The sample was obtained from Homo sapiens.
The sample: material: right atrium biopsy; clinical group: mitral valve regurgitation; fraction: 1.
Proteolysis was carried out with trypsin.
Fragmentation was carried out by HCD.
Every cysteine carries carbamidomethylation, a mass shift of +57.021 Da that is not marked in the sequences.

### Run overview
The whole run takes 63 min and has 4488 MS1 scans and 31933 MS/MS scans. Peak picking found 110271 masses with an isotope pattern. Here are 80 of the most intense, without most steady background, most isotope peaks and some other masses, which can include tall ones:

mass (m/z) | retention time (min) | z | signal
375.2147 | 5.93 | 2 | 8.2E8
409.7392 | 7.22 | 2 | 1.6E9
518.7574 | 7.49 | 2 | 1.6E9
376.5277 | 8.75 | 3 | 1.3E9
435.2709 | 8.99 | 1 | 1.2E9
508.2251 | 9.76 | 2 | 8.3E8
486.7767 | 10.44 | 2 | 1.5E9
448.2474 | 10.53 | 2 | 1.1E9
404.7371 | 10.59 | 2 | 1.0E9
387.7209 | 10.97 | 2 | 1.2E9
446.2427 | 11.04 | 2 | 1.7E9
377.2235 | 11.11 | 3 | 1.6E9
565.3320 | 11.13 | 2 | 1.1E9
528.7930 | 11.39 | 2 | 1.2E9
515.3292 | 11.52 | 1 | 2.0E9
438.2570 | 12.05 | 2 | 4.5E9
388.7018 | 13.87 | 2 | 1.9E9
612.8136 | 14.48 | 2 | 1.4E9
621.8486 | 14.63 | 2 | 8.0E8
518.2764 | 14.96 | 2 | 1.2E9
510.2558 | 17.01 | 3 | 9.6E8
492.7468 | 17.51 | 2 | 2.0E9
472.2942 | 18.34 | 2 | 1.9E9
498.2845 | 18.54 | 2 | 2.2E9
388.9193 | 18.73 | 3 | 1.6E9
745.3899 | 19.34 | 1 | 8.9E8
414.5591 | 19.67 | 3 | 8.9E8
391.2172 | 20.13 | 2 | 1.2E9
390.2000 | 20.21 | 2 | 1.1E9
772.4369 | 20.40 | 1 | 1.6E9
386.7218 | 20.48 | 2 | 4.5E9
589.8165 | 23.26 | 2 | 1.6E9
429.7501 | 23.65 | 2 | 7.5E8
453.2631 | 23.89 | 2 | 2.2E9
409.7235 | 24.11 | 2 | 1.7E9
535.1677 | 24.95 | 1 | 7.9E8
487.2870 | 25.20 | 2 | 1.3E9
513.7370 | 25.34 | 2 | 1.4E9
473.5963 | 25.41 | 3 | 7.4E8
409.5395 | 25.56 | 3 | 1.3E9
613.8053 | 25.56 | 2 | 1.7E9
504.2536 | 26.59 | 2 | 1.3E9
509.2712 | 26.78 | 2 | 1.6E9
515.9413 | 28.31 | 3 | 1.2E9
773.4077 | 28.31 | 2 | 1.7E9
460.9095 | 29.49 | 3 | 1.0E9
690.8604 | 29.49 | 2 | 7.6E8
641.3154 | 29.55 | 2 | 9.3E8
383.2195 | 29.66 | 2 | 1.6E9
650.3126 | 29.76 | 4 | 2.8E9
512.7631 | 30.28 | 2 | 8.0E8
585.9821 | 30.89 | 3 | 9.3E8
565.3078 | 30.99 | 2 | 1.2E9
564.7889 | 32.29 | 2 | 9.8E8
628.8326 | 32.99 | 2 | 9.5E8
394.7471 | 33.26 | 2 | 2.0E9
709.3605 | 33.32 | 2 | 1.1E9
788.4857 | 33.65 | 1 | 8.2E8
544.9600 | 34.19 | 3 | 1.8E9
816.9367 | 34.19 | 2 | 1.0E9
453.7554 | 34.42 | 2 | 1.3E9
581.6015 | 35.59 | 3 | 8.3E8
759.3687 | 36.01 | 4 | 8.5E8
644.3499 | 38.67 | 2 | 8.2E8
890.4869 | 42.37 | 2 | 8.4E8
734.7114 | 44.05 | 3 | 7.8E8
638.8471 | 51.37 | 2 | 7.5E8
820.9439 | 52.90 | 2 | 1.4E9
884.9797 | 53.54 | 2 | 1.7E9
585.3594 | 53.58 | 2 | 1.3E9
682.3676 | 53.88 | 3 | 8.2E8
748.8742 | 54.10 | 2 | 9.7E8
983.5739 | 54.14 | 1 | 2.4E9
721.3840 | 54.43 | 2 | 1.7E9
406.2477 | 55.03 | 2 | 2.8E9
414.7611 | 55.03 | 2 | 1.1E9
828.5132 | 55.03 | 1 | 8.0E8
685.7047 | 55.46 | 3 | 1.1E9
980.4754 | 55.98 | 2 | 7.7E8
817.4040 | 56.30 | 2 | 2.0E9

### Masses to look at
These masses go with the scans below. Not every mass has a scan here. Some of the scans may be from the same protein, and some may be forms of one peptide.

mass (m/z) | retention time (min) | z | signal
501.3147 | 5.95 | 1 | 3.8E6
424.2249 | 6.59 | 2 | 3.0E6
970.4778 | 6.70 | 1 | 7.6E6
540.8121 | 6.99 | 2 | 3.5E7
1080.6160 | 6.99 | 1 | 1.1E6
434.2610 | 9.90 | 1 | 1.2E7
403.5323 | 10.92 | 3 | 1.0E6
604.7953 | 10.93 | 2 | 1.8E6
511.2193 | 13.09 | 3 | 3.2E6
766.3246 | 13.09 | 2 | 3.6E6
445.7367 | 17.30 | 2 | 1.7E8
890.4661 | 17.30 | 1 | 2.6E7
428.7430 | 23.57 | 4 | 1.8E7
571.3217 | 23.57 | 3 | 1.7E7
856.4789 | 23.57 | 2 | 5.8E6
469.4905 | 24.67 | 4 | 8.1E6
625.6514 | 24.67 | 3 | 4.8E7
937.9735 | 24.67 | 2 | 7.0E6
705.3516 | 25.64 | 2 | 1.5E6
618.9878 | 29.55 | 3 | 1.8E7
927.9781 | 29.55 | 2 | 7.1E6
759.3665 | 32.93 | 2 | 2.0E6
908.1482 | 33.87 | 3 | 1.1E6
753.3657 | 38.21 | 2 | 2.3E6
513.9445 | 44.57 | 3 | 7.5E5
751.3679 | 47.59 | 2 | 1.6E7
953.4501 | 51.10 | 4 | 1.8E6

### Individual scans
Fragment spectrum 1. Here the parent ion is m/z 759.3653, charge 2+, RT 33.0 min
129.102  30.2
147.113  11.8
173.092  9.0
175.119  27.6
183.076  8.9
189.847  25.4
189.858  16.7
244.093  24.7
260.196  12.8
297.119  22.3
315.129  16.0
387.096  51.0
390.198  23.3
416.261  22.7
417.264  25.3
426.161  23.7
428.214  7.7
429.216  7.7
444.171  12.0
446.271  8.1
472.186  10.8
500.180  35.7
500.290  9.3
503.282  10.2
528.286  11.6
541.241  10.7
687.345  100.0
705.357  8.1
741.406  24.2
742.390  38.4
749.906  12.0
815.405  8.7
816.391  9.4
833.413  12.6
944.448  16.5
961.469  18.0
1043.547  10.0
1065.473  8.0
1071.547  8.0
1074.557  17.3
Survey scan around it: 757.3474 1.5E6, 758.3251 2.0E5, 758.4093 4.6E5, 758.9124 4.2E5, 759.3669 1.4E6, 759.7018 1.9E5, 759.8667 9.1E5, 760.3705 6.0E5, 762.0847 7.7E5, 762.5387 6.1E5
Annotated peaks:
147.113 → y1
390.198 → y3
503.282 → y4
705.357 → y5
833.413 → y6
961.469 → y7
1074.557 → y8
315.129 → b3
444.171 → b4
129.102 → y1-H2O
687.345 → y5-H2O
815.405 → y6-H2O
816.391 → y6-NH3
944.448 → y7-NH3
183.076 → b2-H2O
297.119 → b3-H2O
426.161 → b4-H2O
173.092 → a2
244.093 → internal-NE
428.214 → internal-ANEL
Assignment: EANELQQW[+15.9949]INEK - 90%

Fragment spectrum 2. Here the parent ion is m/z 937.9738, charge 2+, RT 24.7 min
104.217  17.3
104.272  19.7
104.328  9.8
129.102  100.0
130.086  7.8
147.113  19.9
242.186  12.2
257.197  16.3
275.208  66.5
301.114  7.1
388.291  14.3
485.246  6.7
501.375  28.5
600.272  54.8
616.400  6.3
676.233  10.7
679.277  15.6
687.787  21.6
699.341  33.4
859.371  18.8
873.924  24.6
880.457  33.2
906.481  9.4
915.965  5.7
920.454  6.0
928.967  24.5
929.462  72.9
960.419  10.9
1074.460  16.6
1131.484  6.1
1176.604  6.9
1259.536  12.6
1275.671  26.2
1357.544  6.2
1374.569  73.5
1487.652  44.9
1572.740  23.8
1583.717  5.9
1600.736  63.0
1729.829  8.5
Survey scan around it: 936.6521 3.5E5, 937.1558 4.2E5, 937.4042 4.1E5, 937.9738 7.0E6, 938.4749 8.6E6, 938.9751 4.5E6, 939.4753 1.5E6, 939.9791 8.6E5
Annotated peaks:
147.113 → y1
275.208 → y2
388.291 → y3
501.375 → y4
616.400 → y5
1176.604 → y10
1275.671 → y11
880.457 → y15^2+
485.246 → b4
600.272 → b5
699.341 → b6
859.371 → b7
960.419 → b8
1074.460 → b9
1131.484 → b10
1259.536 → b11
1374.569 → b12
687.787 → b12^2+
1487.652 → b13
1600.736 → b14
129.102 → y1-H2O
130.086 → y1-NH3
257.197 → y2-H2O
1357.544 → b12-NH3
679.277 → b12-NH3^2+
1583.717 → b14-NH3
1572.740 → a14
928.967 → p-H2O^2+
929.462 → p-NH3^2+
242.186 → internal-IK
301.114 → internal-GQD
Assignment: DRVNDVCTNGQDLIKK - 99%

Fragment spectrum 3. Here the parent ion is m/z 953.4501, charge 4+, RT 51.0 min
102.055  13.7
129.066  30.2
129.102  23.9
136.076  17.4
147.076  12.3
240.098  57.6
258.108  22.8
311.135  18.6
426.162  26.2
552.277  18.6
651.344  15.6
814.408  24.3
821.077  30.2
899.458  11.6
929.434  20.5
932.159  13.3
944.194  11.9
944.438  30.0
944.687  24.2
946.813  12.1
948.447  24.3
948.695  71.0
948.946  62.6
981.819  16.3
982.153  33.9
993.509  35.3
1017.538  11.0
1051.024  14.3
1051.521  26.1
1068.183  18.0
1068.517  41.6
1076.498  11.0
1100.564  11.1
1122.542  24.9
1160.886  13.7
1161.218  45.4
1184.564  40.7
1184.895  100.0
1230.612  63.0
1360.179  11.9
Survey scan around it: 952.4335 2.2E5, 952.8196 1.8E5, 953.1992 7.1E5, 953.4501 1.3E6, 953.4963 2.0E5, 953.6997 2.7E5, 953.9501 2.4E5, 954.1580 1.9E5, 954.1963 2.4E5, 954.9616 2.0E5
Annotated peaks:
552.277 → y4
651.344 → y5
814.408 → y6
929.434 → y7
1076.498 → y8
993.509 → y17^2+
1051.024 → y18^2+
1100.564 → y19^2+
1230.612 → y21^2+
1360.179 → y23^2+
981.819 → y25^3+
1068.183 → y27^3+
1122.542 → y28^3+
1160.886 → y29^3+
1184.564 → y30^3+
258.108 → b2
240.098 → b2-H2O
311.135 → b3-H2O
426.162 → b4-H2O
102.055 → a1
948.447 → p-H2O^4+
948.695 → p-NH3^4+
136.076 → Y immonium
948.946 → p-NH3^4+ isotope
982.153 → y25^3+ isotope
1051.521 → y18^2+ isotope
1068.517 → y27^3+ isotope
1161.218 → y29^3+ isotope
1184.895 → y30^3+ isotope
Assignment: EQADYCVSHMKPYVDGKGRELPTAFDYVEFTR picked at isotope +2 - 90%

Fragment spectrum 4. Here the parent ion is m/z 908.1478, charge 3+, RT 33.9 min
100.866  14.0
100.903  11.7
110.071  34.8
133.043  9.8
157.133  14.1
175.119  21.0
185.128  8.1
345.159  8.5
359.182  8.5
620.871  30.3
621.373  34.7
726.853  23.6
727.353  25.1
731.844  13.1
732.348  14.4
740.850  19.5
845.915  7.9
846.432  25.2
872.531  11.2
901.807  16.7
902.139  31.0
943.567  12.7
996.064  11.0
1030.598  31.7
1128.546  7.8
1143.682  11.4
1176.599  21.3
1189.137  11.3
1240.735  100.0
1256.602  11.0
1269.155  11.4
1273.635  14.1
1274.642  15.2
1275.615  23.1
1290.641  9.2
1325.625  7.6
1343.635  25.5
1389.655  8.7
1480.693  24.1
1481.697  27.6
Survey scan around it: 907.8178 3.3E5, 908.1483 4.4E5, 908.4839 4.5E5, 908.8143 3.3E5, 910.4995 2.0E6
Annotated peaks:
175.119 → y1
872.531 → y7
943.567 → y8
1030.598 → y9
1143.682 → y10
1240.735 → y11
620.871 → y11^2+
185.128 → b2
345.159 → b3
1128.546 → b10
1256.602 → b11
1343.635 → b12
1480.693 → b13
740.850 → b13^2+
845.915 → b15^2+
1325.625 → b12-H2O
731.844 → b13-H2O^2+
157.133 → a2
901.807 → p-NH3^3+
110.071 → H immonium
133.043 → C(cam) immonium
621.373 → y11^2+ isotope
732.348 → b13-H2O^2+ isotope
902.139 → p-NH3^3+ isotope
1481.697 → b13 isotope
Assignment: ALCAEADRLQQSHPLSATQIQVKR picked at isotope +2 - 90%

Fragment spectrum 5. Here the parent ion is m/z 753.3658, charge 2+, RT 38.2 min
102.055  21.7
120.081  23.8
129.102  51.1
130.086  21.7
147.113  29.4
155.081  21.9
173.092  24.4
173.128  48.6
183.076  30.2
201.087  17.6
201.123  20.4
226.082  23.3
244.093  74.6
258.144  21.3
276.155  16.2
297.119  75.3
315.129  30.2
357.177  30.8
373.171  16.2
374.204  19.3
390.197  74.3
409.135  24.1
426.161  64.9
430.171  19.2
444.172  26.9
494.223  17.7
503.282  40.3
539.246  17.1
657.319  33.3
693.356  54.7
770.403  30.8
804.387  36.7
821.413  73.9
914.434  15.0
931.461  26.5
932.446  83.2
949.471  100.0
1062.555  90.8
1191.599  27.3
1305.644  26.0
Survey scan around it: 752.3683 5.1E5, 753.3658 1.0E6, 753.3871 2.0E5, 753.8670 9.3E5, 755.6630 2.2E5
Relative to scan 1, the neutral mass is about 12.00 Da lighter. Shared peaks include that scan's b3, b4, y1, y3 and y4. Moved by the same mass: scan 1's y5 to 693.356, y6 to 821.413, y7 to 949.471, y8 to 1062.555.
Annotated peaks:
147.113 → y1
276.155 → y2
390.197 → y3
503.282 → y4
693.356 → y5
821.413 → y6
949.471 → y7
1062.555 → y8
1191.599 → y9
1305.644 → y10
201.087 → b2
315.129 → b3
444.172 → b4
129.102 → y1-H2O
130.086 → y1-NH3
258.144 → y2-H2O
373.171 → y3-NH3
804.387 → y6-NH3
931.461 → y7-H2O
932.446 → y7-NH3
183.076 → b2-H2O
297.119 → b3-H2O
426.161 → b4-H2O
539.246 → b5-H2O
102.055 → a1
173.092 → a2
226.082 → internal-NE-H2O
244.093 → internal-NE
357.177 → internal-NEL
Assignment: EANELQQW[+3.9949]INEK - 90%

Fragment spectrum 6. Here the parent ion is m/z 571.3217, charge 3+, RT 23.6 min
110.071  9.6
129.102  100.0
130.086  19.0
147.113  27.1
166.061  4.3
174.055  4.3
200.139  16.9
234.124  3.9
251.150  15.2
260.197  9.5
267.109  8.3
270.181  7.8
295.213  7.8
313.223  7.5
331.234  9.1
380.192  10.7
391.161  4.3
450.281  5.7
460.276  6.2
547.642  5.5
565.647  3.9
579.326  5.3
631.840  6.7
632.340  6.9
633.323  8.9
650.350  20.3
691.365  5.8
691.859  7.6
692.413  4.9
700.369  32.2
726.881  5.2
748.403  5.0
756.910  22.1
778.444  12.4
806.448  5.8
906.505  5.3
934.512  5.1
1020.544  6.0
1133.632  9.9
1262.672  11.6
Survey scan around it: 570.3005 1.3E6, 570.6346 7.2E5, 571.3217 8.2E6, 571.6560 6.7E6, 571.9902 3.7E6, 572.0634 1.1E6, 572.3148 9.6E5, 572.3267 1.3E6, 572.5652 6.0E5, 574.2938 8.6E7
Annotated peaks:
147.113 → y1
260.197 → y2
331.234 → y3
460.276 → y4
650.350 → y5
778.444 → y6
906.505 → y7
1020.544 → y8
1133.632 → y9
1262.672 → y10
631.840 → y10^2+
700.369 → y11^2+
756.910 → y12^2+
547.642 → y13^3+
200.139 → b2
313.223 → b3
450.281 → b4
579.326 → b5
692.413 → b6
806.448 → b7
934.512 → b8
691.365 → b11^2+
726.881 → b12^2+
129.102 → y1-H2O
130.086 → y1-NH3
632.340 → y5-H2O
633.323 → y5-NH3
691.859 → y11-NH3^2+
748.403 → y12-NH3^2+
295.213 → b3-H2O
565.647 → p-NH3^3+
251.150 → internal-LH
267.109 → internal-HE
380.192 → internal-LHE
391.161 → internal-W[+3.9949]EA
110.071 → H immonium
Assignment: AKLHELNQKW[+3.9949]EALK - 90%

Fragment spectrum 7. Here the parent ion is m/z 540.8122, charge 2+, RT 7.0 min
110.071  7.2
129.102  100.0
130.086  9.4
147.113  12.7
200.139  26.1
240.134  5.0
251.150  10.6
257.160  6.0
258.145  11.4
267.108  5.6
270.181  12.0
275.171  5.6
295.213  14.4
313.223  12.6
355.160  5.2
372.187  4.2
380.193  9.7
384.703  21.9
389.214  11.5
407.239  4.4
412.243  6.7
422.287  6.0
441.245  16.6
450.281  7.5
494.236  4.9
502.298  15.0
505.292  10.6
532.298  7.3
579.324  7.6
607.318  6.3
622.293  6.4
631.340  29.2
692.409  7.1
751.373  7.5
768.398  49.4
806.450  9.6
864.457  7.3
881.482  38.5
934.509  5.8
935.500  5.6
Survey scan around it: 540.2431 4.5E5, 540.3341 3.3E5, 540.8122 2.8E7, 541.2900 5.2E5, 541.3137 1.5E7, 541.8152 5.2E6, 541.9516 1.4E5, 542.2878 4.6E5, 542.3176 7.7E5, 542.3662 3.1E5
Relative to scan 6, the neutral mass is about 631.33 Da lighter. The peaks in common include scan 6's b2, b3, b4, b5, b6, b7, b8 and y1. Moved by the same mass, divided by the ion's charge: that scan's y7 to 275.171 (y2 here), y8 to 389.214 (y3 here), y9 to 502.298 (y4 here), y10 to 631.340 (y5 here), y11^2+ to 384.703 (y6^2+ here).
Annotated peaks:
147.113 → y1
275.171 → y2
389.214 → y3
502.298 → y4
631.340 → y5
768.398 → y6
384.703 → y6^2+
881.482 → y7
441.245 → y7^2+
505.292 → y8^2+
200.139 → b2
313.223 → b3
450.281 → b4
579.324 → b5
692.409 → b6
806.450 → b7
934.509 → b8
129.102 → y1-H2O
130.086 → y1-NH3
257.160 → y2-H2O
258.145 → y2-NH3
372.187 → y3-NH3
751.373 → y6-NH3
864.457 → y7-NH3
295.213 → b3-H2O
422.287 → a4
532.298 → p-NH3^2+
251.150 → internal-LH
267.108 → internal-HE
380.193 → internal-LHE
494.236 → internal-HELN
110.071 → H immonium
Assignment: AKLHELNQK - 99%

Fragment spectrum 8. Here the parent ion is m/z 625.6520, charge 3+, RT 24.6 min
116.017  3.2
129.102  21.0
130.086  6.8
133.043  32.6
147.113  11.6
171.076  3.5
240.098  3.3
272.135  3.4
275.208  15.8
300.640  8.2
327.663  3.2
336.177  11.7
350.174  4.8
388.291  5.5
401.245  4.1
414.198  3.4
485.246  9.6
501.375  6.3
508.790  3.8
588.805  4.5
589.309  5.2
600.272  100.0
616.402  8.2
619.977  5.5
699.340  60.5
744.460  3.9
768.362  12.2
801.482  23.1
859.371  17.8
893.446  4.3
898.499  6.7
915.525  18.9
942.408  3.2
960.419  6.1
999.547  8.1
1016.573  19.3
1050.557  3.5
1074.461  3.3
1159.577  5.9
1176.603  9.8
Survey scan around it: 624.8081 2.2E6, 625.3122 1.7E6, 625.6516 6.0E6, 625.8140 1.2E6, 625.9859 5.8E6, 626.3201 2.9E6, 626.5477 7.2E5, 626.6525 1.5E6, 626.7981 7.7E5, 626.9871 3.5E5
Same neutral mass as scan 2, at another charge and at about the same time. The peaks in common include scan 2's b8, b9, y1, y2, y3, y4, y5 and y10.
Annotated peaks:
147.113 → y1
275.208 → y2
388.291 → y3
501.375 → y4
616.402 → y5
744.460 → y6
801.482 → y7
401.245 → y7^2+
915.525 → y8
1016.573 → y9
508.790 → y9^2+
1176.603 → y10
588.805 → y10^2+
272.135 → b2
485.246 → b4
600.272 → b5
300.640 → b5^2+
699.340 → b6
350.174 → b6^2+
859.371 → b7
960.419 → b8
1074.461 → b9
129.102 → y1-H2O
130.086 → y1-NH3
898.499 → y8-NH3
999.547 → y9-NH3
1159.577 → y10-NH3
942.408 → b8-H2O
619.977 → p-NH3^3+
414.198 → internal-GQDL
133.043 → C(cam) immonium
589.309 → y10^2+ isotope
Assignment: DRVNDVCTNGQDLIKK - 99%

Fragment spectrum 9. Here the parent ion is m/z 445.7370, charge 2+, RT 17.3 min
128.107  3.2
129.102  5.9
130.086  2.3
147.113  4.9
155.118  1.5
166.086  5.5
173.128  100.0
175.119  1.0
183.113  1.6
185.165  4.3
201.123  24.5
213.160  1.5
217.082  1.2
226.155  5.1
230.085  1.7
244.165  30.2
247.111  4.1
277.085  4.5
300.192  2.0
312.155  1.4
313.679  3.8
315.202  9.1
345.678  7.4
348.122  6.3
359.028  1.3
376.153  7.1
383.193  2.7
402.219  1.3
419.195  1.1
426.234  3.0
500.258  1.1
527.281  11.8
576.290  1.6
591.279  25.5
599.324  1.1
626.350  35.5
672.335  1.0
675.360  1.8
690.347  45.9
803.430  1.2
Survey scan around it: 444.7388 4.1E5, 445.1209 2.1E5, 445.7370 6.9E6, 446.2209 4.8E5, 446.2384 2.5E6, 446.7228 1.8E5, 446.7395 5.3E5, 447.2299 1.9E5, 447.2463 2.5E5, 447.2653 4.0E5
Annotated peaks:
147.113 → y1
244.165 → y2
315.202 → y3
591.279 → y5
690.347 → y6
345.678 → y6^2+
803.430 → y7
402.219 → y7^2+
201.123 → b2
300.192 → b3
129.102 → y1-H2O
130.086 → y1-NH3
226.155 → y2-H2O
426.234 → y4-H2O
527.281 → y5-CH4SO
626.350 → y6-CH4SO
672.335 → y6-H2O
313.679 → y6-CH4SO^2+
183.113 → b2-H2O
173.128 → a2
185.165 → internal-LV-CO
213.160 → internal-LV
247.111 → internal-VM[+15.9949]
277.085 → internal-M[+15.9949]E
348.122 → internal-M[+15.9949]EA
376.153 → internal-VM[+15.9949]E
Assignment: SLVM[+15.9949]EAPK - 99%

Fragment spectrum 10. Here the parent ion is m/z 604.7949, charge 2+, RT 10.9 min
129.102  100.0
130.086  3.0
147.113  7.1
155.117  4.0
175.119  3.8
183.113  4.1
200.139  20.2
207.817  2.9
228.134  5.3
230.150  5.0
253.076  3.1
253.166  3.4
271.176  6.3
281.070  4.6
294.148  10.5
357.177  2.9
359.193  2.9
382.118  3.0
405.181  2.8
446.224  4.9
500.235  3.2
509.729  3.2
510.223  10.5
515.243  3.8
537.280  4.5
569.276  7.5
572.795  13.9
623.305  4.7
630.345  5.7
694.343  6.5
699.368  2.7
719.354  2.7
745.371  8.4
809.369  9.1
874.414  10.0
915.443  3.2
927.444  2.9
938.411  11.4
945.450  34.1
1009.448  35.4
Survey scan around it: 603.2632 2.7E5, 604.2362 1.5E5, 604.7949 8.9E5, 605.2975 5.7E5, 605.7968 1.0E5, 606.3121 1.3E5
Annotated peaks:
147.113 → y1
294.148 → y2
510.223 → y4
623.305 → y5
694.343 → y6
809.369 → y7
938.411 → y8
1009.448 → y9
569.276 → y10^2+
200.139 → b2
271.176 → b3
515.243 → b5
699.368 → b7
915.443 → b9
129.102 → y1-H2O
130.086 → y1-NH3
230.150 → y2-CH4SO
359.193 → y3-CH4SO
405.181 → y3-H2O
446.224 → y4-CH4SO
630.345 → y6-CH4SO
745.371 → y7-CH4SO
874.414 → y8-CH4SO
945.450 → y9-CH4SO
537.280 → y10-CH4SO^2+
183.113 → b2-NH3
253.166 → b3-H2O
572.795 → p-CH4SO^2+
Assignment: AKAEDALSEM[+15.9949]K - 99%

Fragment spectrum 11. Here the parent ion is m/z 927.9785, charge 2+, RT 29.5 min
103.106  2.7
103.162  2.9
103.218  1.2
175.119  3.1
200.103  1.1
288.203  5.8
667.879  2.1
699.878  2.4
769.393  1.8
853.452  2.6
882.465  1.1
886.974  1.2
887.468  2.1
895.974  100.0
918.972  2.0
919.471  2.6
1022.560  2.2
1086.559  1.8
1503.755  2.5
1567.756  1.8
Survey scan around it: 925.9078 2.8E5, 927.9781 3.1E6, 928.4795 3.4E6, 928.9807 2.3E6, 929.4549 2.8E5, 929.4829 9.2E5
Annotated peaks:
175.119 → y1
288.203 → y2
1086.559 → y9
699.878 → y12^2+
200.103 → b2
769.393 → b8
1567.756 → b15
1022.560 → y9-CH4SO
667.879 → y12-CH4SO^2+
1503.755 → b15-CH4SO
895.974 → p-CH4SO^2+
918.972 → p-H2O^2+
919.471 → p-NH3^2+
Assignment: AQAGEGVRPSPM[+15.9949]QLELR - 90%

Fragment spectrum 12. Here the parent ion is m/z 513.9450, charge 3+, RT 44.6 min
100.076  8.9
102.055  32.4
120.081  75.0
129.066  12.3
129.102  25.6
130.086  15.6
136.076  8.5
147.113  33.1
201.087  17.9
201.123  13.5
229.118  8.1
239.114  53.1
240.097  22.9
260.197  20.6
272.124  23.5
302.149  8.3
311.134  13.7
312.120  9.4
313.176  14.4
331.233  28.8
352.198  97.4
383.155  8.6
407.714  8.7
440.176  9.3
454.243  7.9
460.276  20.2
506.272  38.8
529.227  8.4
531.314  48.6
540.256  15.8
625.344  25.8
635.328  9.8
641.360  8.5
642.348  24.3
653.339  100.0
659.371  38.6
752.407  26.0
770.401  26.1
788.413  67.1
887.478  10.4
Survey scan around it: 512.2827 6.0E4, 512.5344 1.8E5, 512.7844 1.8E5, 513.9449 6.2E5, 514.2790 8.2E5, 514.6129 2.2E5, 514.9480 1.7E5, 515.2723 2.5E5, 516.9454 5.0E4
Annotated peaks:
147.113 → y1
260.197 → y2
331.233 → y3
460.276 → y4
531.314 → y5
659.371 → y6
788.413 → y7
887.478 → y8
239.114 → b2
352.198 → b3
506.272 → b5
653.339 → b6
752.407 → b7
129.102 → y1-H2O
130.086 → y1-NH3
641.360 → y6-H2O
642.348 → y6-NH3
770.401 → y7-H2O
635.328 → b6-H2O
625.344 → a6
201.087 → internal-AE
201.123 → internal-VE-CO
229.118 → internal-VE
272.124 → internal-AEA
302.149 → internal-PGF
102.055 → E immonium
120.081 → F immonium
Assignment: THLPGFVEQAEALK - 99%

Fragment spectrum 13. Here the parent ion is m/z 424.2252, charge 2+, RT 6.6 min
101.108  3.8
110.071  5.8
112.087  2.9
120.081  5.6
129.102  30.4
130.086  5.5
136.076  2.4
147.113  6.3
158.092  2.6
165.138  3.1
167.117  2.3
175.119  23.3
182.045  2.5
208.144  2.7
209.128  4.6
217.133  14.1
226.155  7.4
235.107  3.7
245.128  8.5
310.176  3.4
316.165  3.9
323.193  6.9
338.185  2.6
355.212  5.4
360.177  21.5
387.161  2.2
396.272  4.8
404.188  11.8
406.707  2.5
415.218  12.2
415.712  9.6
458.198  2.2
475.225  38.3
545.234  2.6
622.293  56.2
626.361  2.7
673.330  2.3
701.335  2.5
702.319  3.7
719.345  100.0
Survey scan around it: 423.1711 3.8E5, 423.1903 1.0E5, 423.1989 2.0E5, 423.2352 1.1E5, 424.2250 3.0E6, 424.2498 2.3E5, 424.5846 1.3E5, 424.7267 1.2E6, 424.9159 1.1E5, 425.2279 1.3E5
Annotated peaks:
175.119 → y1
404.188 → y4
475.225 → y5
622.293 → y6
719.345 → y7
360.177 → y7^2+
226.155 → b2
673.330 → b7
158.092 → y1-NH3
387.161 → y4-NH3
458.198 → y5-NH3
701.335 → y7-H2O
702.319 → y7-NH3
208.144 → b2-H2O
209.128 → b2-NH3
355.212 → b3-H2O
101.108 → a1
415.218 → p-H2O^2+
415.712 → p-NH3^2+
217.133 → internal-PF-CO
245.128 → internal-PF
316.165 → internal-PFA
545.234 → internal-PFAGGD
112.087 → R-NH3 immonium
120.081 → F immonium
Assignment: KPFAGGDR - 99%

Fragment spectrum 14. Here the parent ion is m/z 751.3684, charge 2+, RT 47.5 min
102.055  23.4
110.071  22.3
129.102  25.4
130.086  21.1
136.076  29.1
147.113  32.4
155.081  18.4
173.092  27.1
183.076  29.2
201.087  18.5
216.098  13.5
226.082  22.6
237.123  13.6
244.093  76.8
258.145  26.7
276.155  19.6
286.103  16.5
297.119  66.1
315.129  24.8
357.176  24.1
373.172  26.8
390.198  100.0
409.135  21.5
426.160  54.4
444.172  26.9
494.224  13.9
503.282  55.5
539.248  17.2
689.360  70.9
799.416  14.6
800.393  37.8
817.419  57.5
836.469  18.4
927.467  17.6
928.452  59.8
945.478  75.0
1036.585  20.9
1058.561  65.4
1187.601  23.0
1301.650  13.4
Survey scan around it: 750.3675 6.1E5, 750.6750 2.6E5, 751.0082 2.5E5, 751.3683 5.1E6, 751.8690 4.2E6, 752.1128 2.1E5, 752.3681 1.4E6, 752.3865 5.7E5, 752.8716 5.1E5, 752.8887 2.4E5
Relative to scan 5, the neutral mass is about 3.99 Da lighter. The peaks in common include scan 5's b2, b3, b4, y1, y2, y3 and y4. Shifted by that mass: scan 5's y5 to 689.360, y6 to 817.419, y7 to 945.478, y8 to 1058.561, y9 to 1187.601.
Annotated peaks:
147.113 → y1
276.155 → y2
390.198 → y3
503.282 → y4
689.360 → y5
817.419 → y6
945.478 → y7
1058.561 → y8
1187.601 → y9
1301.650 → y10
201.087 → b2
315.129 → b3
444.172 → b4
129.102 → y1-H2O
130.086 → y1-NH3
258.145 → y2-H2O
373.172 → y3-NH3
799.416 → y6-H2O
800.393 → y6-NH3
927.467 → y7-H2O
928.452 → y7-NH3
183.076 → b2-H2O
297.119 → b3-H2O
426.160 → b4-H2O
539.248 → b5-H2O
102.055 → a1
173.092 → a2
216.098 → internal-NE-CO
226.082 → internal-NE-H2O
244.093 → internal-NE
357.176 → internal-NEL
Assignment: EANELQQWINEK - 99%

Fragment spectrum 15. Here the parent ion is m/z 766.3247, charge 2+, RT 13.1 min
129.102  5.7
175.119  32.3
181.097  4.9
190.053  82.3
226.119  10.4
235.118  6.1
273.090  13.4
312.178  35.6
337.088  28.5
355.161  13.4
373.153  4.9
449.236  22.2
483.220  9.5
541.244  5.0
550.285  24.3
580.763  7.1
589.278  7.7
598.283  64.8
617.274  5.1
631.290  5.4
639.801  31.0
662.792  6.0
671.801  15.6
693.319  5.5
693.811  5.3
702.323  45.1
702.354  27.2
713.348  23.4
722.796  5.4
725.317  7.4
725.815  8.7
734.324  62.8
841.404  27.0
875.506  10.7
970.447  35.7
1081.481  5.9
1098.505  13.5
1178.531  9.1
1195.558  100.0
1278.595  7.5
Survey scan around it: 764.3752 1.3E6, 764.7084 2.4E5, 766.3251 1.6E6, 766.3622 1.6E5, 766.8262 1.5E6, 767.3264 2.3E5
Annotated peaks:
175.119 → y1
312.178 → y2
449.236 → y3
550.285 → y4
713.348 → y5
841.404 → y6
970.447 → y7
1098.505 → y8
1195.558 → y9
598.283 → y9^2+
671.801 → y10^2+
190.053 → b1
337.088 → b2
1081.481 → y8-NH3
541.244 → y8-NH3^2+
1178.531 → y9-NH3
589.278 → y9-H2O^2+
1278.595 → y10-CH4SO
639.801 → y10-CH4SO^2+
662.792 → y10-H2O^2+
273.090 → b2-CH4SO
734.324 → p-CH4SO^2+
226.119 → internal-PQ
355.161 → internal-PQE
373.153 → internal-M[+15.9949]PQ
483.220 → internal-PQEQ
Assignment: [+42.0106]-M[+15.9949]M[+15.9949]PQEQYTHHR - 99%

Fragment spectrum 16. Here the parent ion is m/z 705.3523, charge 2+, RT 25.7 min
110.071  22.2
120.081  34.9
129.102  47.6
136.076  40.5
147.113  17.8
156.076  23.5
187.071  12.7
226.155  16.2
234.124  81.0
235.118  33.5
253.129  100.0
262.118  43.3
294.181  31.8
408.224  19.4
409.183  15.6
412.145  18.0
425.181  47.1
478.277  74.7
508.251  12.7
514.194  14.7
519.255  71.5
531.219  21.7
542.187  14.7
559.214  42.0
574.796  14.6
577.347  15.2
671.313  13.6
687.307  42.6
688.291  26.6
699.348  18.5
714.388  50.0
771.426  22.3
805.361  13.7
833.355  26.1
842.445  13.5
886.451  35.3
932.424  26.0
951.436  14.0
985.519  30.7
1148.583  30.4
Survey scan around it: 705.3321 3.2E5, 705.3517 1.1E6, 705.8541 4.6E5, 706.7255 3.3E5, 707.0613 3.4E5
Annotated peaks:
156.076 → y1
253.129 → y2
478.277 → y4
577.347 → y5
771.426 → y7
886.451 → y8
985.519 → y9
1148.583 → y10
574.796 → y10^2+
262.118 → b2
425.181 → b3
833.355 → b7
932.424 → b8
235.118 → y2-H2O
234.124 → a2
805.361 → a7
226.155 → internal-PK
409.183 → internal-VDGH
110.071 → H immonium
120.081 → F immonium
136.076 → Y immonium
Assignment: NFYVDGHVPKPH - 99%

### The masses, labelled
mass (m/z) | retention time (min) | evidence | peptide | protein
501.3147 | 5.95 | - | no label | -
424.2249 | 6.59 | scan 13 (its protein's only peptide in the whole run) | KPFAGGDR | CASKIN1 (rests on one peptide)
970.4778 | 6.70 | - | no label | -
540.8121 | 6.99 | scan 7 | AKLHELNQK | SPTAN1
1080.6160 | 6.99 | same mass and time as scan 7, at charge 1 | AKLHELNQK | SPTAN1
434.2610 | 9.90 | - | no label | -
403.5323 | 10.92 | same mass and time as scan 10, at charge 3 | AKAEDALSEM[+15.9949]K | RAI14
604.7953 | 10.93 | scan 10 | AKAEDALSEM[+15.9949]K | RAI14
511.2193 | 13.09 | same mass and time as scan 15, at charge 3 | [+42.0106]-M[+15.9949]M[+15.9949]PQEQYTHHR | SGCD (or a close relative)
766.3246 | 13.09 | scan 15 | [+42.0106]-M[+15.9949]M[+15.9949]PQEQYTHHR | SGCD (or a close relative)
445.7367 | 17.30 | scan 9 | SLVM[+15.9949]EAPK | SGCD (or a close relative)
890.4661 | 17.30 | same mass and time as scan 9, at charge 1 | SLVM[+15.9949]EAPK | SGCD (or a close relative)
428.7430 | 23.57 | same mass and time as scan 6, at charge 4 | AKLHELNQKW[+3.9949]EALK | SPTAN1
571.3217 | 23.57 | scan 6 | AKLHELNQKW[+3.9949]EALK | SPTAN1
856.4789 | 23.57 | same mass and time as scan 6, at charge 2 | AKLHELNQKW[+3.9949]EALK | SPTAN1
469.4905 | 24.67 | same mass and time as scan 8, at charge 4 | DRVNDVCTNGQDLIKK | SPTAN1
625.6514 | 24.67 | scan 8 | DRVNDVCTNGQDLIKK | SPTAN1
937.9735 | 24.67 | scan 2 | DRVNDVCTNGQDLIKK | SPTAN1
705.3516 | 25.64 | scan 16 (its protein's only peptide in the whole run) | NFYVDGHVPKPH | FDX2 (rests on one peptide)
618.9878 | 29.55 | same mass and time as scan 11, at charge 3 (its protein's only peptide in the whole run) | AQAGEGVRPSPM[+15.9949]QLELR | PDXK (rests on one peptide)
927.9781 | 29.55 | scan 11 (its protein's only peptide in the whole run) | AQAGEGVRPSPM[+15.9949]QLELR | PDXK (rests on one peptide)
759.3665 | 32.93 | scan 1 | EANELQQW[+15.9949]INEK | SPTAN1
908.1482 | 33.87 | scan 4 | ALCAEADRLQQSHPLSATQIQVKR picked at isotope +2 | SPTAN1
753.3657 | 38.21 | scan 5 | EANELQQW[+3.9949]INEK | SPTAN1
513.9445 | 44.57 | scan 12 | THLPGFVEQAEALK | PRDX5
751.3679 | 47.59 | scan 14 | EANELQQWINEK | SPTAN1
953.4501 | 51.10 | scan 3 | EQADYCVSHMKPYVDGKGRELPTAFDYVEFTR picked at isotope +2 | SPTAN1

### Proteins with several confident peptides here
- Scans 1, 2, 3, 4, 5, 6, 7, 8 and 14: 6 peptides of Spectrin alpha chain, non-erythrocytic 1 (SPTAN1, Q13813). These scans cover residues 313-336, 863-876, 1099-1110, 1924-1939 and 2436-2467 of its 2472 residues.
- Scans 9 and 15: 2 peptides of Isoform 2 of Delta-sarcoglycan (SGCD, Q92629-2). These scans cover residues 1-11 and 199-206 of its 290 residues. Each could also come from a close relative.